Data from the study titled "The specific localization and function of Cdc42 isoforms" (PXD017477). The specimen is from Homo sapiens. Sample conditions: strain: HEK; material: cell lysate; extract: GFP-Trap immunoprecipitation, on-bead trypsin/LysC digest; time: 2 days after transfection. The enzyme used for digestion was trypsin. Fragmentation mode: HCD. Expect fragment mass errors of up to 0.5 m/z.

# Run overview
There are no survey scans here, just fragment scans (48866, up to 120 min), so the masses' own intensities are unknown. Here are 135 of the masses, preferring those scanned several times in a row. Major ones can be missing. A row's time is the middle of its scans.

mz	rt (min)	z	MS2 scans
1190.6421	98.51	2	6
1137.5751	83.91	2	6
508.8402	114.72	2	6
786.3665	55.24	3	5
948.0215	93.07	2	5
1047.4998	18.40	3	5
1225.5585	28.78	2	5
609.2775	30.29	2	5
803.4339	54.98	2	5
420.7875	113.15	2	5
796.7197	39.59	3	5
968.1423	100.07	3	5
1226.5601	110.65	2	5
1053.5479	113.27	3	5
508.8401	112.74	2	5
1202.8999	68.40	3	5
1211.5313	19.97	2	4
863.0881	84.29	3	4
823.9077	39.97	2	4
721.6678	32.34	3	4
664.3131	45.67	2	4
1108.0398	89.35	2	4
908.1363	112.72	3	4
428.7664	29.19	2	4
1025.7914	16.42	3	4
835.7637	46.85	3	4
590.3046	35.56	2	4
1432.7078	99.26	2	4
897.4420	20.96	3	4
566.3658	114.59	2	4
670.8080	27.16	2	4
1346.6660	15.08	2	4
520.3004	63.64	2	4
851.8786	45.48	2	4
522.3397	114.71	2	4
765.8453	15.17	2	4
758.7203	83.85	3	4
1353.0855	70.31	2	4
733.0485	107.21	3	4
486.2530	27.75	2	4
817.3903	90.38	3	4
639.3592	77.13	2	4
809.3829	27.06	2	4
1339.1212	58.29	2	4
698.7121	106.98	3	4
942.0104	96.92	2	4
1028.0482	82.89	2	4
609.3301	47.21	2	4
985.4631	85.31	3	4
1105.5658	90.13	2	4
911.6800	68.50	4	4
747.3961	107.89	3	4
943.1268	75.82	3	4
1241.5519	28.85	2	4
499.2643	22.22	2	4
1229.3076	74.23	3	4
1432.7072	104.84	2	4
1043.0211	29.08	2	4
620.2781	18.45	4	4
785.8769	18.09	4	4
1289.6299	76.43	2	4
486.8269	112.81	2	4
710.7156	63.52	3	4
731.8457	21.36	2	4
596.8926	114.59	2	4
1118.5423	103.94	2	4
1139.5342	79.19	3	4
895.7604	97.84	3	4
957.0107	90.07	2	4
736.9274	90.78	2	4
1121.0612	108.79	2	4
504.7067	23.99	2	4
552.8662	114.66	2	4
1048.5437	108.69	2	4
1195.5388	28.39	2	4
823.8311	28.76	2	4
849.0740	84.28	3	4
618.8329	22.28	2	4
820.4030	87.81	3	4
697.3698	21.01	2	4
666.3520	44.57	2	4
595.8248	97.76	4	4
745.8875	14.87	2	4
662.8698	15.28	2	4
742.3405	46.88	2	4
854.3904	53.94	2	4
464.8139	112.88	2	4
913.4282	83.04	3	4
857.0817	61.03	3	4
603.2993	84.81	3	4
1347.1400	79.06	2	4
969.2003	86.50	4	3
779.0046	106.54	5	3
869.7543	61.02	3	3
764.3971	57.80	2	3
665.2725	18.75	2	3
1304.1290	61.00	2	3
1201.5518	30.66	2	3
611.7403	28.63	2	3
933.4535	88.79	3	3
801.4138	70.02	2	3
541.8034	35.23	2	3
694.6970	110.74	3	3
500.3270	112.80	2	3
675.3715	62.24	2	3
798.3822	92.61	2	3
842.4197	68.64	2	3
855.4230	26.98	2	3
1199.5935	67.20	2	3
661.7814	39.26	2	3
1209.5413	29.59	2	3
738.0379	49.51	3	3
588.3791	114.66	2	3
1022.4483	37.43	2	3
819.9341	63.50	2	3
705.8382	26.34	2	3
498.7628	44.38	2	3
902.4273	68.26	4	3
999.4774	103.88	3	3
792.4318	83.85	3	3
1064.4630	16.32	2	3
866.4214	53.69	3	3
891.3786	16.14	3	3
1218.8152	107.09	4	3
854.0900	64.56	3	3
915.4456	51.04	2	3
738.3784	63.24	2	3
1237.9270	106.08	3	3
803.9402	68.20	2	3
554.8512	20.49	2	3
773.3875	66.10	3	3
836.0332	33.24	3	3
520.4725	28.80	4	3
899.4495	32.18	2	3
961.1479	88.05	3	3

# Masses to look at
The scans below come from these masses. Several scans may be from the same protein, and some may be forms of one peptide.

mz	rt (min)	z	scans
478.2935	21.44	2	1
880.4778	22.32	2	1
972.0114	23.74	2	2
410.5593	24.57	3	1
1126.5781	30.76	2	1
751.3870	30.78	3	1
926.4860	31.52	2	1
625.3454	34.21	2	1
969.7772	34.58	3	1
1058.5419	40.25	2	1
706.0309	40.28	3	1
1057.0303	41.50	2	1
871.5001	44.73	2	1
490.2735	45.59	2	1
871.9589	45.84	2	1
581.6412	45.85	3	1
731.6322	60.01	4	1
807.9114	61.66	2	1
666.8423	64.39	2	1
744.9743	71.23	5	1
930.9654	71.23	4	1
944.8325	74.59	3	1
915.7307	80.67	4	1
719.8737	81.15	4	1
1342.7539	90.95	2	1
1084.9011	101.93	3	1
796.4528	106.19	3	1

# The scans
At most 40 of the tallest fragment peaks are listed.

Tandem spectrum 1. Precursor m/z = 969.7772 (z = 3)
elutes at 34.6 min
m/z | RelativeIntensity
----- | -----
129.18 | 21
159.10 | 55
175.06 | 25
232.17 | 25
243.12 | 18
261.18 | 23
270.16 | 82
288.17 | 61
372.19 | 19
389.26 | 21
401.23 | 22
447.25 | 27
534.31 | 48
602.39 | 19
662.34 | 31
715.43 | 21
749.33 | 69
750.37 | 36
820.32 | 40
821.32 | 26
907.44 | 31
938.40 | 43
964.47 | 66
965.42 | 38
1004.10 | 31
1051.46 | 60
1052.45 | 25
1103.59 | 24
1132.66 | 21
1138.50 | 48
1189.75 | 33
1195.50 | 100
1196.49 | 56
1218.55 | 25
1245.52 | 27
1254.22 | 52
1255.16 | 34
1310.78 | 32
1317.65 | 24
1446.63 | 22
Peak identities: y13 at 1195.50, b3-H2O at 270.16, y7 at 749.33, y10 at 964.47, b3 at 288.17, y11 at 1051.46, y13 isotope at 1196.49, W immonium at 159.10, y25++ at 1254.22, y5 at 534.31, y12 at 1138.50, y8 at 820.32, y10 isotope at 965.42, y7 isotope at 750.37, y24++ at 1189.75, y26++ at 1310.78, y20++ at 1004.10, y9 at 907.44, y6 at 662.34, y25-NH3++ or y25-H2O++ at 1245.52, y4 at 447.25, y8 isotope at 821.32, b2 or y1 at 175.06, y11 isotope at 1052.45, y2 at 232.17, b4 at 401.23, y23++ at 1132.66
Putative IDs:
1. SSLLENGTVHQGDTSWGSSGSASQSSQGR	0.99

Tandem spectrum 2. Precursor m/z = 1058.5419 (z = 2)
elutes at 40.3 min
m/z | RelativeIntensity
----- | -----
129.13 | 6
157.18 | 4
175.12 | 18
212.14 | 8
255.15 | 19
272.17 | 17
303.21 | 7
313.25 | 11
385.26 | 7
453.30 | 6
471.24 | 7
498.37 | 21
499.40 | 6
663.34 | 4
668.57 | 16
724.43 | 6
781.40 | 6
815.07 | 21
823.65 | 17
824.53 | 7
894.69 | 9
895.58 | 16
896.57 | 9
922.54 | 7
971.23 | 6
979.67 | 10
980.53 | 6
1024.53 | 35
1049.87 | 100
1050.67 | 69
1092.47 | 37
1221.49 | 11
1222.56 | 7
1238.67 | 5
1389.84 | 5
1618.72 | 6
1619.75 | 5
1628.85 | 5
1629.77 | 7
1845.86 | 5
Peak identities: prec-H2O++ at 1049.87, b11 at 1092.47, y9 at 1024.53, y4 at 498.37, y2-NH3 at 255.15, y1 at 175.12, y2 at 272.17, y15++ at 823.65, b13++ at 668.57, y8 at 895.58, b12 at 1221.49, y18++ at 979.67, y8 isotope at 896.57, b12 isotope at 1222.56, y3 at 385.26, b5 at 471.24, y7 at 781.40, b16 at 1618.72, y4 isotope at 499.40, b5-H2O at 453.30, y6 at 724.43, y11 at 1238.67, b16 isotope at 1619.75, y15-NH3 at 1628.85, y1-H2O at 157.18
Putative IDs:
1. ASPNTPPGRVDENGPELLPR	0.99

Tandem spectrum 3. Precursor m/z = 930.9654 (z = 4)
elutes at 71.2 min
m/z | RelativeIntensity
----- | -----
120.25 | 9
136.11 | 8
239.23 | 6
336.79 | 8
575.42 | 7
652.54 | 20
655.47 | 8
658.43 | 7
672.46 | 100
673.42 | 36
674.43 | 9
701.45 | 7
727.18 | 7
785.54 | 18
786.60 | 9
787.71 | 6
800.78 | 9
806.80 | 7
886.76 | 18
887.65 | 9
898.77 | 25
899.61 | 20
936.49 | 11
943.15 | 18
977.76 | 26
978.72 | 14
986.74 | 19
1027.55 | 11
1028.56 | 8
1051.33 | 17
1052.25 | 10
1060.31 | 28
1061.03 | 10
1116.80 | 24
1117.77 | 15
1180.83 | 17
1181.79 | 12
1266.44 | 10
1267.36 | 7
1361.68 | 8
Peak identities: y6 at 672.46, y6 isotope at 673.42, b19++ at 1060.31, b18-H2O++ at 977.76, b20++ at 1116.80, b18++ at 986.74, y7 at 785.54, b17++ at 943.15, b16++ at 886.76, b21++ at 1180.83, b19-H2O++ at 1051.33, y9 at 1027.55, b23++ at 1266.44, y7 isotope at 786.60, b14++ or b22-H2O+++ at 800.78, F immonium at 120.25, y6-NH3 at 655.47, Y immonium at 136.11, y6++ at 336.79, y12 at 1361.68, y9 isotope at 1028.56, b18+++ at 658.43, y5 at 575.42, b22+++ at 806.80, b13++ at 727.18, b2 at 239.23
Putative IDs:
1. HTIHIGKEGQHDVFGDISFLQGNYELLPGNQEK	0.99

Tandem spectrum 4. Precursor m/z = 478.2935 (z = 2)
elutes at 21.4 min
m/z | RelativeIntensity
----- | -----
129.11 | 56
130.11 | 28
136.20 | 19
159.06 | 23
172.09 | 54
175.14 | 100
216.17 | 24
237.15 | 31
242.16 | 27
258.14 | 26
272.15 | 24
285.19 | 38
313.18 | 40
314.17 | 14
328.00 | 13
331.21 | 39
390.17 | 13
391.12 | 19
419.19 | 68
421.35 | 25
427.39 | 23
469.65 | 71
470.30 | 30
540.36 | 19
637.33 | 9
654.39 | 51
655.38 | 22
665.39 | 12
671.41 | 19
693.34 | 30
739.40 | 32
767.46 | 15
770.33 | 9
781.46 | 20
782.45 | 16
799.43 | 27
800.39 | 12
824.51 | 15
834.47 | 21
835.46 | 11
Peak identities: y1 at 175.14, prec-H2O++ at 469.65, b2 at 172.09, y2-H2O at 313.18, y2 at 331.21, b3 at 285.19, y7++ at 421.35, b7 at 781.46, y4-NH3 at 540.36, y5 at 671.41, y7-NH3 at 824.51, y6-NH3 at 767.46
Putative IDs:
1. NGLNLLRR	0.99

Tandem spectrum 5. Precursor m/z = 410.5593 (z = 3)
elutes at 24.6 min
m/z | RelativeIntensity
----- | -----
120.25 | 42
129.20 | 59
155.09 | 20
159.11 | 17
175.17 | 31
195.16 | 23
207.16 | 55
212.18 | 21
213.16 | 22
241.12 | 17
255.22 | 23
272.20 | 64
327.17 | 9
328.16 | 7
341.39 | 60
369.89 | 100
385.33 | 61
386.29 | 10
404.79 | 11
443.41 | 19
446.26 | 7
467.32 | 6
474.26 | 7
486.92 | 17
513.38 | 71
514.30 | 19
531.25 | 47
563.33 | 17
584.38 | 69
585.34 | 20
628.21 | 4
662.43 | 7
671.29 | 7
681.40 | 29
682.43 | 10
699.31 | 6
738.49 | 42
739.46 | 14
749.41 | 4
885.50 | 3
Peak identities: y7++ at 369.89, y4 at 513.38, y5 at 584.38, y2 at 272.20, y3 at 385.33, y6++ at 341.39, b5-H2O at 531.25, F immonium at 120.25, y7 at 738.49, y1 at 175.17, y6 at 681.40, y2-NH3 at 255.22, y5 isotope at 585.34, y8++ at 443.41, y4 isotope at 514.30, y9++ at 486.92, b2-NH3 at 241.12, y7 isotope at 739.46, prec-H2O+++ at 404.79, y3 isotope at 386.29, y6 isotope at 682.43, b3-H2O at 327.17, b4-H2O at 474.26, b7-H2O at 699.31, b6-H2O at 628.21, y8 at 885.50
Putative IDs:
1. QESFGPAKLPR	0.99

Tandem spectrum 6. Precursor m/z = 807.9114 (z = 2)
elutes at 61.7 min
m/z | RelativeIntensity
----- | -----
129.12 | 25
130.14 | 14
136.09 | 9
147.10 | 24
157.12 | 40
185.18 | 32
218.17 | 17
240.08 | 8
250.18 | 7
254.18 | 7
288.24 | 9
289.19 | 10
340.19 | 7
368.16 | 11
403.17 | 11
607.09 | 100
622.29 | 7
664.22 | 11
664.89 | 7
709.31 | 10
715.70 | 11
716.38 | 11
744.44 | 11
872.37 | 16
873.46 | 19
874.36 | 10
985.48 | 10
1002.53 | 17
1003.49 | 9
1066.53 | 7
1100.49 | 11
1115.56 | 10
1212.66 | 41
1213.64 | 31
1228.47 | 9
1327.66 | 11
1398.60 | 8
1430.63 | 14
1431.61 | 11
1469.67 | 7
Peak identities: y11++ at 607.09, y11 at 1212.66, a2 at 157.12, b2 at 185.18, y11 isotope at 1213.64, y1-H2O at 129.12, y1 at 147.10, y8 at 873.46, y9 at 1002.53, y2 at 218.17, y13 at 1430.63, b4 at 403.17, y7 at 744.44, y13 isotope at 1431.61, y12++ or b12++ at 664.22, y12 at 1327.66, y8 isotope at 874.36, y9-NH3 at 985.48, y3 at 289.19, y10 at 1115.56, y9 isotope at 1003.49, b3 at 288.24
Putative IDs:
1. ALCDPLEEVREAAAK	0.90

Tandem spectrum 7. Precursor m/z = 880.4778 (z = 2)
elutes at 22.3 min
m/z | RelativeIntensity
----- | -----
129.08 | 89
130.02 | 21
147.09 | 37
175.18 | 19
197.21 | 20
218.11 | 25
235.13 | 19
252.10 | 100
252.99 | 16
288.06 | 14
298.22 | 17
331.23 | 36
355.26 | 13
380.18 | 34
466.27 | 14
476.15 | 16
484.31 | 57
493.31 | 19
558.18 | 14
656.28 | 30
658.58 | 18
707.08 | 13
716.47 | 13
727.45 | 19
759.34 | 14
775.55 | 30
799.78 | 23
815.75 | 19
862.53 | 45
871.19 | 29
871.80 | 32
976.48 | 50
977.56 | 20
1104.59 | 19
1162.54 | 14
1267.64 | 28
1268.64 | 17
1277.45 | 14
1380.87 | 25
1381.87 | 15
Peak identities: b2 at 252.10, y1-H2O at 129.08, y5-NH3 at 484.31, y9 at 976.48, y1 at 147.09, y3 at 331.23, b3 at 380.18, prec-H2O++ at 871.80, b5 at 656.28, y11 at 1267.64, y12 at 1380.87, y2 at 218.11, y9 isotope at 977.56, y10 at 1104.59, b4 at 493.31, b2-NH3 at 235.13, y11 isotope at 1268.64, b4-NH3 at 476.15, y12 isotope at 1381.87, y7 at 716.47
Putative IDs:
1. NHQLYKPYTNGIIAK	0.99

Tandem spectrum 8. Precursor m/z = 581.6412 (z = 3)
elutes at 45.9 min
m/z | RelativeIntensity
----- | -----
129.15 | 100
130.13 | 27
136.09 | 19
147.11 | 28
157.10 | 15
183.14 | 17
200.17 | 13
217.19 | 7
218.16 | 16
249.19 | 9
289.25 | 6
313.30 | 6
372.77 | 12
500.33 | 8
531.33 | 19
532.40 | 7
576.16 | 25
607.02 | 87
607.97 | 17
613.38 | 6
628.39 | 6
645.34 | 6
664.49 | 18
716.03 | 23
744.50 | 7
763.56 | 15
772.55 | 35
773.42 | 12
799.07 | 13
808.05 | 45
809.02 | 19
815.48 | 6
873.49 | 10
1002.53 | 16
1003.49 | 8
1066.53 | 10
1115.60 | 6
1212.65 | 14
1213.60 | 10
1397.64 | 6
Against scan 6, this peptide measures about 128.09 Da heavier. The peaks in common include scan 6's y2, y3, y7, y8, y9, y10, y11 and y11++. Shifted by that mass: that scan's b2 to 313.30 (b3 here), b4 to 531.33 (b5 here).
Peak identities: y1-H2O at 129.15, y11++ at 607.02, y15++ at 808.05, y14++ at 772.55, y1 at 147.11, y13++ at 716.03, b5 at 531.33, y12++ at 664.49, b2-NH3 at 183.14, y9 at 1002.53, y2 at 218.16, b3++ at 157.10, b14++ or y14-H2O++ at 763.56, y11 at 1212.65, b15++ or y15-H2O++ at 799.07, b2 at 200.17, y7++ or y10+++ at 372.77, y8 at 873.49, y11 isotope at 1213.60, b9++ at 500.33, y9 isotope at 1003.49, y7 at 744.50, b5 isotope at 532.40, y3 at 289.25, y6 at 645.34, b3 at 313.30, y10 at 1115.60
Putative IDs:
1. KALCDPLEEVREAAAK	0.90

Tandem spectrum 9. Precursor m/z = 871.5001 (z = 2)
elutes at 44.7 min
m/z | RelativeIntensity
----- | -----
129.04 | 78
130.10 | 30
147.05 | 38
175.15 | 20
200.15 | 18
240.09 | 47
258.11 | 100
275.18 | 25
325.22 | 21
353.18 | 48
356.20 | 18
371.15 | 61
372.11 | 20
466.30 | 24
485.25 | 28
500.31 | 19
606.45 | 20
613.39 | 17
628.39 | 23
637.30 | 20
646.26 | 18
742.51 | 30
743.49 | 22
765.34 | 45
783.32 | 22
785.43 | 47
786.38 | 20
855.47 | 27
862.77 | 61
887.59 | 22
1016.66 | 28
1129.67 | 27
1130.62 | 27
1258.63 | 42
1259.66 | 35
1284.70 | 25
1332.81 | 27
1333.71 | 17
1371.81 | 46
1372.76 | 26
Peak identities: b2 at 258.11, y1-H2O at 129.04, prec-H2O++ at 862.77, b3 at 371.15, b3-H2O at 353.18, b2-H2O at 240.09, y11 at 1371.81, y10 at 1258.63, y1 at 147.05, y10 isotope at 1259.66, y8 at 1016.66, b7 at 855.47, y9 at 1129.67, y11 isotope at 1372.76, y2 at 275.18, b4-H2O at 466.30, y5-H2O at 628.39, y7 at 887.59, b3 isotope at 372.11, y4-NH3 at 500.31, y5 at 646.26, b5 at 613.39
Putative IDs:
1. EQIIELELKEEIKK	0.99

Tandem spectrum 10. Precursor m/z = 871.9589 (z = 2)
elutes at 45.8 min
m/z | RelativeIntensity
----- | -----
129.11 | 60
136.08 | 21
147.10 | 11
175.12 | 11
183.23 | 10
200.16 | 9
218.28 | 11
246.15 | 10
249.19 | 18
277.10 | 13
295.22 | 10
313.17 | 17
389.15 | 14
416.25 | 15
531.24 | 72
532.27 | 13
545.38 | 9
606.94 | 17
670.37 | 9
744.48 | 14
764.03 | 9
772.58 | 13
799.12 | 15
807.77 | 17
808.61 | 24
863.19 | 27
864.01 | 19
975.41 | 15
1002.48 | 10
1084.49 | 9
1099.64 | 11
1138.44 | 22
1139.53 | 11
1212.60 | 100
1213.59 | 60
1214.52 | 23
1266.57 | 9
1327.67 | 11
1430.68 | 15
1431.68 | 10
Same neutral mass as scan 8, in a different charge state and at about the same time. The peaks in common include that scan's b5, y1, y2, y7, y9, y11, y11++ and y14++.
Peak identities: y11 at 1212.60, b5 at 531.24, y1-H2O at 129.11, y11 isotope at 1213.59, prec-H2O++ at 863.19, y11++ at 606.94, b3 at 313.17, b15++ or y15-H2O++ at 799.12, b4 at 416.25, y13 at 1430.68, y7 at 744.48, b5 isotope at 532.27, y14++ at 772.58, y2 at 218.28, y12 at 1327.67, y1 at 147.10, y13 isotope at 1431.68, b2-NH3 at 183.23, b3-H2O at 295.22, y9 at 1002.48, b2 at 200.16
Putative IDs:
1. KALCDPLEEVREAAAK	0.90

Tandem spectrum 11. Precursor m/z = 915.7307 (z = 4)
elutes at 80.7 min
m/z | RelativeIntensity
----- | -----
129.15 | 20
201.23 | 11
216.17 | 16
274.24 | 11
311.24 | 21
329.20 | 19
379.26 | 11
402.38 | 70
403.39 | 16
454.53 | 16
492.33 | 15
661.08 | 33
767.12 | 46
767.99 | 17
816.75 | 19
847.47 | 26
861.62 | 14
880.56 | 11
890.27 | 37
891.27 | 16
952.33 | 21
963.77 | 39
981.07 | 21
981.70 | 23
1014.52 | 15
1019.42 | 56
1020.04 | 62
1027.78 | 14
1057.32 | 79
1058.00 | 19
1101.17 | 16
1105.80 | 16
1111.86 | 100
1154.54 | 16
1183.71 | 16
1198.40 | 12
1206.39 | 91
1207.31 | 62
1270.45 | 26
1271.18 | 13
Peak identities: y20++ or b21++ at 1206.39, y27+++ at 1057.32, y3 at 402.38, y26+++ at 1019.42, y13++ at 767.12, y16++ at 963.77, y15++ at 890.27, y11++ at 661.08, y21+++ at 847.47, y21++ at 1270.45, b3-H2O at 311.24, y25+++ at 981.07, y1-H2O at 129.15, y14++ at 816.75, b3 at 329.20, y3 isotope at 403.39, y18++ at 1101.17, y7++ at 454.53, b4 at 492.33, y17++ at 1027.78, b2 at 201.23
Putative IDs:
1. LSQYLDSSQVKPLFQFFVPDALNDRHPDVRK	0.99

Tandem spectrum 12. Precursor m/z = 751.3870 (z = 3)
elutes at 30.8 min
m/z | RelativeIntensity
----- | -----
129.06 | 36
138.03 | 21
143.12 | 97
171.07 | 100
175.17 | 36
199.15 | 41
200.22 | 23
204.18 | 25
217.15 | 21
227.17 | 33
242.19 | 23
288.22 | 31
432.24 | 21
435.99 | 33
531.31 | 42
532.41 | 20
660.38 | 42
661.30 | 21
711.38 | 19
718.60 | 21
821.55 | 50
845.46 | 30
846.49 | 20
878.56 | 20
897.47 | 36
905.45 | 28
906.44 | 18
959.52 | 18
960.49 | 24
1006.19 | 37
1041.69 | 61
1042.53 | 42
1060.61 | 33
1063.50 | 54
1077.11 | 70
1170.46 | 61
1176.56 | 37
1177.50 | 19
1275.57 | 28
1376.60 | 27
Peak identities: b2 at 171.07, a2 at 143.12, y20++ at 1077.11, y19++ at 1041.69, y9 at 1063.50, y14++ at 821.55, y5 at 660.38, y4 at 531.31, y10 at 1176.56, y18++ at 1006.19, y1 at 175.17, y7 at 845.46, y12 at 1376.60, y8 at 960.49, b3 at 242.19, y5 isotope at 661.30, y20+++ at 718.60, y3 at 432.24, y7 isotope at 846.49, y4 isotope at 532.41, y10 isotope at 1177.50
Putative IDs:
1. VAAGAQIHQSLLCDNAEVKER	0.90

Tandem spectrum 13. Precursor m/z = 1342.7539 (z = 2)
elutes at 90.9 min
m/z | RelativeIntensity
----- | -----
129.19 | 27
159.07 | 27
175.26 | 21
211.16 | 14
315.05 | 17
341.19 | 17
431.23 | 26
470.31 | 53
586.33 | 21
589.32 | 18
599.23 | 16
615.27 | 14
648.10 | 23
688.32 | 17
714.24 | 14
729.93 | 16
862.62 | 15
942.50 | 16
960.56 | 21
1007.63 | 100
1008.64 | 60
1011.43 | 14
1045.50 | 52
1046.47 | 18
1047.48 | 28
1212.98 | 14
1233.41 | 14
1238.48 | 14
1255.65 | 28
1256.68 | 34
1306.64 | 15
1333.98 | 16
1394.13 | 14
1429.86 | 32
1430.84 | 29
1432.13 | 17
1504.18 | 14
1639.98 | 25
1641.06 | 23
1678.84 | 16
Peak identities: y9 at 1007.63, y9 isotope at 1008.64, y4 at 470.31, b8 at 1045.50, y13 at 1429.86, y13 isotope at 1430.84, b10 at 1255.65, y1-H2O at 129.19, W immonium at 159.07, b3 at 431.23, y15 at 1639.98, y15 isotope at 1641.06, a4 at 589.32, b8 isotope at 1046.47, b5 at 688.32, prec-H2O++ at 1333.98, b4-H2O at 599.23, b10-NH3 at 1238.48
Putative IDs:
1. MIWWANKDPLPPLDPQAIKPILK	0.90

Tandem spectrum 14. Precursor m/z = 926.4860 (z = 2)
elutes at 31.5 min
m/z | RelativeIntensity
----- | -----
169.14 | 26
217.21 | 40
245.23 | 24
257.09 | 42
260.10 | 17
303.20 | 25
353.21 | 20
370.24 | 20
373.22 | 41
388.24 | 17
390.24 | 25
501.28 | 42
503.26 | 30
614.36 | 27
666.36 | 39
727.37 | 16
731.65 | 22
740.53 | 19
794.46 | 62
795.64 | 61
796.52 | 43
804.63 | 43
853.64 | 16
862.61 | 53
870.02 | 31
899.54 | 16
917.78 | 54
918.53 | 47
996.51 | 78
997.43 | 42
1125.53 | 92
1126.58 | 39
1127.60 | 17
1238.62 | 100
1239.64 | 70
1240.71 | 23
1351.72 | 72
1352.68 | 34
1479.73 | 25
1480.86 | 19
Peak identities: y10 at 1238.62, y9 at 1125.53, y8 at 996.51, y11 at 1351.72, y10 isotope at 1239.64, y6 at 794.46, prec-H2O++ at 917.78, y13++ at 804.63, y8 isotope at 997.43, b4 at 501.28, b3 at 373.22, a2 at 217.21, y5 at 666.36, y9 isotope at 1126.58, y11 isotope at 1352.68, y14++ at 870.02, y4 at 503.26, b5 at 614.36, y2 at 303.20, y12 at 1479.73, b2 at 245.23, y12-H2O++ at 731.65, y12++ at 740.53, y12 isotope at 1480.86, b6 at 727.37, b14++ at 853.64
Putative IDs:
1. LMQQLLESDKYAERK	0.99

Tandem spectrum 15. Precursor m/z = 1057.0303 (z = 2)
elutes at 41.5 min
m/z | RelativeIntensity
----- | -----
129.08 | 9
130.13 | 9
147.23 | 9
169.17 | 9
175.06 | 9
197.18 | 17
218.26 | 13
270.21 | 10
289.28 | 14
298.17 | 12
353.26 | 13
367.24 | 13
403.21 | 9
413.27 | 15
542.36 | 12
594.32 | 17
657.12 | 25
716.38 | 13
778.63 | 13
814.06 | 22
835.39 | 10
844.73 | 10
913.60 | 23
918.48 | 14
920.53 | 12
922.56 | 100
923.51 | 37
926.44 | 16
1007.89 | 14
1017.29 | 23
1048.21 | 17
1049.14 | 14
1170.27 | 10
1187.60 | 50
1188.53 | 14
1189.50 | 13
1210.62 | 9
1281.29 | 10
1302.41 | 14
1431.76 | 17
Peak identities: y18++ at 922.56, y12 at 1187.60, y12++ at 594.32, y14 at 1431.76, prec-H2O++ at 1048.21, b9 at 926.44, y12 isotope at 1188.53, y3 at 289.28, y20++ at 1007.89, y13 at 1302.41, y2 at 218.26, b4 at 367.24, y14++ at 716.38, b3 at 270.21, y4 at 403.21, a2 or y1-H2O at 129.08, y1 at 147.23
Putative IDs:
1. VGIPVTDEN(deam)GNRLGESANAAK	0.90

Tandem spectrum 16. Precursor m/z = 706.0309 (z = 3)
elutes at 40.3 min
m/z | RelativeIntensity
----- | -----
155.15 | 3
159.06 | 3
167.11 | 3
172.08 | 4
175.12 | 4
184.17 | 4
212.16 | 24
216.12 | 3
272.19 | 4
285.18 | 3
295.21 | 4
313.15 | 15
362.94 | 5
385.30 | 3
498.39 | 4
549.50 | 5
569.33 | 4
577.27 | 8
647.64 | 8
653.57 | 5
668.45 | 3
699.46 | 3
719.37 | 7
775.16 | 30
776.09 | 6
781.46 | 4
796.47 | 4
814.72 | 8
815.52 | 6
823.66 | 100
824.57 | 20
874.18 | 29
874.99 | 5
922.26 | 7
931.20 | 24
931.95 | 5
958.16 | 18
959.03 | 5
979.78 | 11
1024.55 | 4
Same neutral mass as scan 2, at another charge and at about the same time. The peaks in common include that scan's y1, y2, y3, y4, y7, y9, y15++ and y18++.
Peak identities: y15++ at 823.66, y14++ at 775.16, y16++ at 874.18, y17++ at 931.20, y18++ at 979.78, y6++ at 362.94, y1 at 175.12, y7 at 781.46, y9 at 1024.55, y2 at 272.19, y4 at 498.39, b2 at 159.06, y3 at 385.30, b13++ at 668.45
Putative IDs:
1. ASPNTPPGRVDENGPELLPR	0.99

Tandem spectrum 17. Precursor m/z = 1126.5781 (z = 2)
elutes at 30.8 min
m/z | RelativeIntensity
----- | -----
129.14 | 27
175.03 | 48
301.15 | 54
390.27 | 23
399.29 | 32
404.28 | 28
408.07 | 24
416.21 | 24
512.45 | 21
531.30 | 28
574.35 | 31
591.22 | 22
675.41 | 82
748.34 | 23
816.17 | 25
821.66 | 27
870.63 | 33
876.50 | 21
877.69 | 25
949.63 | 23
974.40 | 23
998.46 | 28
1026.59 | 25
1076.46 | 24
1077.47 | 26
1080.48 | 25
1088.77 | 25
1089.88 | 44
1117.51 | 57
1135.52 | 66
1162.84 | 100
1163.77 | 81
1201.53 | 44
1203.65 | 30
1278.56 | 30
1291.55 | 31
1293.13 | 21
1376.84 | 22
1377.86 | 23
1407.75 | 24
The same neutral mass as scan 12, in a different charge state and at about the same time. Recurring here: scan 12's y1, y4, y12, y14++ and y20++.
Peak identities: prec-H2O++ at 1117.51, y1 at 175.03, y4 at 531.30, y14++ at 821.66, y20++ at 1077.47, b11 at 1076.46, b14 at 1407.75, y12 isotope at 1377.86, b8 at 748.34, y12 at 1376.84, b9 at 876.50
Putative IDs:
1. VAAGAQIHQSLLCDNAEVKER	0.90

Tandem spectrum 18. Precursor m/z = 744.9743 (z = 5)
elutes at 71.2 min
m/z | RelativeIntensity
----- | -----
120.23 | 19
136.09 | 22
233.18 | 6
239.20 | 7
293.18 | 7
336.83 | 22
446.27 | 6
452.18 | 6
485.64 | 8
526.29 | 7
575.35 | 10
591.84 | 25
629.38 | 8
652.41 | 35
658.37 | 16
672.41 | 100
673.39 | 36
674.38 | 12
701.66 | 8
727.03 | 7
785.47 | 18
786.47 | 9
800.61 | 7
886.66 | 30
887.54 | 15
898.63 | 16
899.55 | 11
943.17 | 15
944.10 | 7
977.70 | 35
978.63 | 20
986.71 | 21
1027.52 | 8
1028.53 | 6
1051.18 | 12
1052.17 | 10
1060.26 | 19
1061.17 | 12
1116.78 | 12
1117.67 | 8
The same neutral mass as scan 3, in a different charge state and at about the same time. Recurring here: that scan's b18+++, b19++, b20++, y5, y6, y6++, y7 and y9.
Peak identities: y6 at 672.41, y6 isotope at 673.39, b18-H2O++ at 977.70, b16++ at 886.66, Y immonium at 136.09, y6++ at 336.83, b18++ at 986.71, F immonium at 120.23, b19++ at 1060.26, y7 at 785.47, y8 at 898.63, b18+++ at 658.37, b17++ at 943.17, b19-H2O++ at 1051.18, b20++ at 1116.78, y5 at 575.35, y7 isotope at 786.47, y9 at 1027.52, b17+++ at 629.38, b2 at 239.20, b13++ at 727.03, y9 isotope at 1028.53
Putative IDs:
1. HTIHIGKEGQHDVFGDISFLQGNYELLPGNQEK	0.99

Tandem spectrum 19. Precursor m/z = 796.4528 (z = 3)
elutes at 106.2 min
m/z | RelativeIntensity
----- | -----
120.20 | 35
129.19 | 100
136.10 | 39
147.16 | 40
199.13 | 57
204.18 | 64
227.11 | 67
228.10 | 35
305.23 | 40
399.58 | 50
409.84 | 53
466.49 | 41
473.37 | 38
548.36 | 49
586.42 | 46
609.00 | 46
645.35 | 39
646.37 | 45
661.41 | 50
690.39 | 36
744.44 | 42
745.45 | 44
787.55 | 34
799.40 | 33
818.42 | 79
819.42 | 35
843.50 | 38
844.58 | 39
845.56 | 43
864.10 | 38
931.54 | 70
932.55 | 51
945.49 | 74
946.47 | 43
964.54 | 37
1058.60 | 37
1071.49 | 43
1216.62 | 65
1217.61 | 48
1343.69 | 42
Peak identities: b7 at 818.42, y9 at 945.49, b8 at 931.54, b11 at 1216.62, y2 at 204.18, b7++ at 409.84, b8 isotope at 932.55, y7 at 661.41, y6 at 548.36, b11 isotope at 1217.61, b11++ at 609.00, y11++ at 586.42, y9 isotope at 946.47, y13 at 1343.69, b8++ at 466.49, y1 at 147.16, y3 at 305.23, y9++ at 473.37, b15++ at 864.10, y10 at 1058.60, b6 at 690.39, b7 isotope at 819.42, F immonium at 120.20
Putative IDs:
1. IRFSSVQLLGDLLFHISGVTGK	0.99

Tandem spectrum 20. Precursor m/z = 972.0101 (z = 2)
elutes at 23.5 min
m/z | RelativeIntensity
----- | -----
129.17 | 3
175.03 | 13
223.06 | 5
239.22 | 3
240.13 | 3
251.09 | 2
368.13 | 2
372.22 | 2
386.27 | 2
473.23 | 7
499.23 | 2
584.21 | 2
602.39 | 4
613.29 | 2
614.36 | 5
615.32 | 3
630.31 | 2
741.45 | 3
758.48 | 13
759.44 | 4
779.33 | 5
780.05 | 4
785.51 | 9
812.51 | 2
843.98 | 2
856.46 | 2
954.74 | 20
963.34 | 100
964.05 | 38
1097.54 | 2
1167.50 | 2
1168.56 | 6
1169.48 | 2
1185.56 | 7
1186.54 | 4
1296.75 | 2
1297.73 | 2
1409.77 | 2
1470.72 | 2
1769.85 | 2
Peak identities: prec-H2O++ at 963.34, y6 or b6 at 758.48, y1 at 175.03, y4 at 473.23, y13++ at 779.33, b2-H2O at 239.22, y7-NH3 at 856.46, y11-NH3 isotope at 1297.73, y11-NH3 at 1296.75, b3-H2O at 368.13, b12 at 1470.72, b5 at 630.31, b3 at 386.27, b5-NH3 at 613.29, b4-H2O at 499.23
Putative IDs:
1. QKEMLQAQLDREAQVR	0.99

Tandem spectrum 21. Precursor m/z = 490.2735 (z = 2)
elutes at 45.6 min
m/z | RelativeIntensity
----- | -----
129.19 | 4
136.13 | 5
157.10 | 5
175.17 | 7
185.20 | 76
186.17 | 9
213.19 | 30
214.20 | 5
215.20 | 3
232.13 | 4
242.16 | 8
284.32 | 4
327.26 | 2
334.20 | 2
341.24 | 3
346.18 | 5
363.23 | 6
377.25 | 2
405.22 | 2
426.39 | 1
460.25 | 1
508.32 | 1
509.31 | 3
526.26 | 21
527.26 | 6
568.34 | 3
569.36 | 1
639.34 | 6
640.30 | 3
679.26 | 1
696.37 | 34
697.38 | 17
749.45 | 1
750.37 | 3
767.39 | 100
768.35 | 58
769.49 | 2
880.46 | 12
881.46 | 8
Peak identities: y7 at 767.39, a2 at 185.20, y7 isotope at 768.35, y6 at 696.37, b2 at 213.19, y4 at 526.26, y6 isotope at 697.38, y8 at 880.46, y8 isotope at 881.46, y1 at 175.17, y5 at 639.34, y3 at 363.23, y4 isotope at 527.26, y1-H2O at 157.10, Y immonium at 136.13, y3-NH3 at 346.18, b3 at 284.32, y2 at 232.13, b4 at 341.24, y5 isotope at 640.30, y7-NH3 at 750.37, y4-NH3 at 509.31
Putative IDs:
1. VLAGLYMGR	0.99

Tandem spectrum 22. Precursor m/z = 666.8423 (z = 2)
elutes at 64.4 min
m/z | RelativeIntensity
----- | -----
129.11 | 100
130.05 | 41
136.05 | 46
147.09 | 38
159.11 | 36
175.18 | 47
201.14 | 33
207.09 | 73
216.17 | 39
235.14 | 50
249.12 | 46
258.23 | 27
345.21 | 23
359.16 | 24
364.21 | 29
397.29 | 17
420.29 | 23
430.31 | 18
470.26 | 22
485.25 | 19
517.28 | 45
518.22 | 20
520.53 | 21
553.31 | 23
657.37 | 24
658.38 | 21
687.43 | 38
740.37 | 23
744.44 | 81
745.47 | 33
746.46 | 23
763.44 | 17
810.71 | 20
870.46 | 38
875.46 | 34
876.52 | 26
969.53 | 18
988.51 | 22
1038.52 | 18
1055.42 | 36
Peak identities: y1-H2O at 129.11, a2 at 207.09, b2 at 235.14, y7 at 870.46, y1 at 147.09, W immonium at 159.11, b3 at 364.21, y3 at 470.26, y8++ at 485.25, y8 at 969.53
Putative IDs:
1. SFEVGMLVWHK	0.99

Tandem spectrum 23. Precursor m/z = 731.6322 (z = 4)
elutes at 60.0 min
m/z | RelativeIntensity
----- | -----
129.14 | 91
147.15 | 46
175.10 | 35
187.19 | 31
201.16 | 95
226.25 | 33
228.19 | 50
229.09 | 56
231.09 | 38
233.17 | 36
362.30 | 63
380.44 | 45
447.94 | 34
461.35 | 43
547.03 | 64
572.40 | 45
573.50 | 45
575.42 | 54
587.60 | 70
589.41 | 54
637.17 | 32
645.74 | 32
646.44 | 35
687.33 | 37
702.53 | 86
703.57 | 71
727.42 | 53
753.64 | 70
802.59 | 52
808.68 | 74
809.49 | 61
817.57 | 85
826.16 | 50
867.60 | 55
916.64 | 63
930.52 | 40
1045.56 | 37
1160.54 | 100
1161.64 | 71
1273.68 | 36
Peak identities: y10 at 1160.54, a2 at 201.16, y1-H2O at 129.14, y6 at 702.53, y14++ at 817.57, y10 isotope at 1161.64, y13++ at 753.64, b10++ at 547.03, y8 or y16++ at 916.64, y3 at 362.30, b2 at 229.09, y5 at 589.41, prec-H2O++++ at 727.42, b15++ at 826.16, y1 at 147.15, y4 at 461.35, y9 at 1045.56, y11 at 1273.68
Putative IDs:
1. EVVKHPSVESVVQCEIDEDVIQVSKK	0.90

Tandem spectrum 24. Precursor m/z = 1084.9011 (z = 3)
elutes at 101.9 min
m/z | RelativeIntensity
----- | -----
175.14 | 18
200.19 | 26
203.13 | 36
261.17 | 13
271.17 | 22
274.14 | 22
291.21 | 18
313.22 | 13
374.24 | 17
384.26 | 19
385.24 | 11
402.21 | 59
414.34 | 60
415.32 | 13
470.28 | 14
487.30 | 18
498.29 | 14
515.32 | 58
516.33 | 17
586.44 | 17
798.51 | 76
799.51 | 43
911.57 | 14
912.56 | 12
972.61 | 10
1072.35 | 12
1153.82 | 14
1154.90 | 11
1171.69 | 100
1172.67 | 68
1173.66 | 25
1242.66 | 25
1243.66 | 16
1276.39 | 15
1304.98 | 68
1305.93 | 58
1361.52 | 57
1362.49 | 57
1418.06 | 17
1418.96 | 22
Peak identities: y11 at 1171.69, y8 at 798.51, y11 isotope at 1172.67, y4 at 414.34, b4 at 402.21, y5 or b5 at 515.32, b2 at 203.13, y12 at 1242.66, b3 at 274.14, b4-H2O at 384.26, a2 at 175.14, a5 at 487.30, a4 at 374.24, y11++ at 586.44, y12 isotope at 1243.66, b23++ at 1276.39, b5-NH3 or y5-NH3 at 498.29, y21++ at 1153.82, y9 at 911.57, y4 isotope at 415.32, y20++ at 1072.35
Putative IDs:
1. MAAQIIGNM(ox)YSLTDQKDLAPYLPSVTPGLK via the M+1 peak	0.90

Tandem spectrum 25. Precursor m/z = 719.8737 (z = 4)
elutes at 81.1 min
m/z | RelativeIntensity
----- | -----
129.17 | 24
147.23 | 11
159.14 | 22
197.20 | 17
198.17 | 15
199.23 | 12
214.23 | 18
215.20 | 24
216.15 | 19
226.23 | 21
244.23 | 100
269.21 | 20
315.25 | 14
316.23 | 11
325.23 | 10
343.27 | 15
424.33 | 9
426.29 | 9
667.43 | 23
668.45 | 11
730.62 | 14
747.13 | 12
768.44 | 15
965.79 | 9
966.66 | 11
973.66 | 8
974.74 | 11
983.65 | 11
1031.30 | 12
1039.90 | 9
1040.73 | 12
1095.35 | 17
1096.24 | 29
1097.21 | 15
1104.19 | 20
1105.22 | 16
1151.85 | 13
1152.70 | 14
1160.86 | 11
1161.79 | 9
Peak identities: y2 at 244.23, b2 or y1-H2O at 129.17, y6 at 667.43, y2-H2O at 226.23, y21++ at 1104.19, y3 at 343.27, b4 at 315.25, y11-H2O at 1152.70, y18++ at 966.66, y1 at 147.23, y6 isotope at 668.45, y22++ at 1160.86, y3-H2O at 325.23, b5-H2O at 426.29
Putative IDs:
1. AGSVELLGAM[+15.9949]AYCAPKQLSSCLPNIVPK	0.90

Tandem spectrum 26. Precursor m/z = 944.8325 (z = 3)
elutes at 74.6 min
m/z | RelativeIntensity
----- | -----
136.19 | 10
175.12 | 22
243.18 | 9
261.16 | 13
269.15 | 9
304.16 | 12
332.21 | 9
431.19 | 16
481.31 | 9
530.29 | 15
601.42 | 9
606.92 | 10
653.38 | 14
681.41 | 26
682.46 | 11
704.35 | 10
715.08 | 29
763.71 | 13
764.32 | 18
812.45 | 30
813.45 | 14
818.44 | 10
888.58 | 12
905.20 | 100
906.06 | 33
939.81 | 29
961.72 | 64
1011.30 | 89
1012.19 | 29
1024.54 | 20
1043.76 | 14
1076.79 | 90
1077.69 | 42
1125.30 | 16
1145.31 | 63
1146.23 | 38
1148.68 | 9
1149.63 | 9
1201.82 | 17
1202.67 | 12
Peak identities: y16++ at 905.20, y19++ at 1076.79, y18++ at 1011.30, y17++ at 961.72, y20++ at 1145.31, b7 at 812.45, y12++ at 715.08, b17++ at 939.81, b6 at 681.41, y1 at 175.12, b9 at 1024.54, y21++ at 1201.82, b4 at 431.19, b7 isotope at 813.45, y5-H2O or a6 at 653.38, b6 isotope at 682.46, y10++ at 606.92
Putative IDs:
1. GLMELHMVLPAPDTDEKNGLNLLRR	0.90

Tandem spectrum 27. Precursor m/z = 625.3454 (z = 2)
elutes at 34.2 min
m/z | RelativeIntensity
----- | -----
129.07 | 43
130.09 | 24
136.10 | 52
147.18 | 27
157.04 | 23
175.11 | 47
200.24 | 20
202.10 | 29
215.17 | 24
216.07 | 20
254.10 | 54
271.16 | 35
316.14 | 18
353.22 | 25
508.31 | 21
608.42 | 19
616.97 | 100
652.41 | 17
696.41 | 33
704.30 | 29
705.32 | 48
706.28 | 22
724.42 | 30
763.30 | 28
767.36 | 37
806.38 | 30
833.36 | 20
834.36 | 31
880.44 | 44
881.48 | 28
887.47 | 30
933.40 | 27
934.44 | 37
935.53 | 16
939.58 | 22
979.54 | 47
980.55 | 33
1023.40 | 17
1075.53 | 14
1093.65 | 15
Relative to scan 21, this peptide measures about 270.14 Da heavier. Recurring here: scan 21's y1, y6, y7 and y8.
Peak identities: b2-NH3 at 254.10, Y immonium at 136.10, y1 at 175.11, y9 at 979.54, y8 at 880.44, y7 at 767.36, b2 at 271.16, y6 at 696.41, y9 isotope at 980.55, b7 at 724.42, b8 at 887.47, y8 isotope at 881.48, b3-NH3 at 353.22, y2-NH3 at 215.17, y1-H2O at 157.04, y4-H2O at 508.31, b10 at 1075.53
Putative IDs:
1. NRVLAGLYMGR	0.99

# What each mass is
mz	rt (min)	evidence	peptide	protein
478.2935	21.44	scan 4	NGLNLLRR	GCN1
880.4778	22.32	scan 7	NHQLYKPYTNGIIAK	GPAT4
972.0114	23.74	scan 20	QKEMLQAQLDREAQVR	GCN1
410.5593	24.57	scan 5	QESFGPAKLPR	CDC42EP3
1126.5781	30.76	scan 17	VAAGAQIHQSLLCDNAEVKER	EIF2B5
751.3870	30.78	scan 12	VAAGAQIHQSLLCDNAEVKER	EIF2B5
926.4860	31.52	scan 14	LMQQLLESDKYAERK	GCN1
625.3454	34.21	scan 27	NRVLAGLYMGR	GCN1
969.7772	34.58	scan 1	SSLLENGTVHQGDTSWGSSGSASQSSQGR	CDC42EP3
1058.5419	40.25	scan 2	ASPNTPPGRVDENGPELLPR	GCN1
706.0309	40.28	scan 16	ASPNTPPGRVDENGPELLPR	GCN1
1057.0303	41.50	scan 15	VGIPVTDEN(deam)GNRLGESANAAK	SFXN1
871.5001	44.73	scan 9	EQIIELELKEEIKK	GCN1
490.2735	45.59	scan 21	VLAGLYMGR	GCN1
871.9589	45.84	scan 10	KALCDPLEEVREAAAK	GCN1
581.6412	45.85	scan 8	KALCDPLEEVREAAAK	GCN1
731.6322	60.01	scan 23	EVVKHPSVESVVQCEIDEDVIQVSKK	SRM
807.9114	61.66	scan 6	ALCDPLEEVREAAAK	GCN1
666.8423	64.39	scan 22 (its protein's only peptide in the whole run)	SFEVGMLVWHK	PWWP3A (rests on one peptide)
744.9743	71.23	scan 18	HTIHIGKEGQHDVFGDISFLQGNYELLPGNQEK	CDC42EP3
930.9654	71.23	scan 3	HTIHIGKEGQHDVFGDISFLQGNYELLPGNQEK	CDC42EP3
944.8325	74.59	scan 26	GLMELHMVLPAPDTDEKNGLNLLRR	GCN1
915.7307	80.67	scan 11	LSQYLDSSQVKPLFQFFVPDALNDRHPDVRK	GCN1
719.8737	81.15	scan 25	AGSVELLGAM[+15.9949]AYCAPKQLSSCLPNIVPK	GCN1
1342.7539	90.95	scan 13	MIWWANKDPLPPLDPQAIKPILK	GCN1
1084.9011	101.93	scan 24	MAAQIIGNM(ox)YSLTDQKDLAPYLPSVTPGLK via the M+1 peak	GCN1
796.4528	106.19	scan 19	IRFSSVQLLGDLLFHISGVTGK	GCN1

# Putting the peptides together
- Scans 1, 3, 5 and 18: 3 peptides of Cdc42 effector protein 3 (CDC42EP3, Q9UKI2). These scans cover residues 40-72, 132-142 and 157-185 of its 254 residues.
- Scans 2, 4, 6, 8, 9, 10, 11, 13, 14, 16, 19, 20, 21, 24, 25, 26 and 27: 15 peptides of Stalled ribosome sensor GCN1 (GCN1, Q92616). These scans cover residues 803-816, 830-845, 1018-1037, 1105-1129, 1244-1274, 1381-1395, 1515-1542, 1634-1663, 1831-1852, 1883-1893, 2012-2027 and 2573-2595 of its 2671 residues.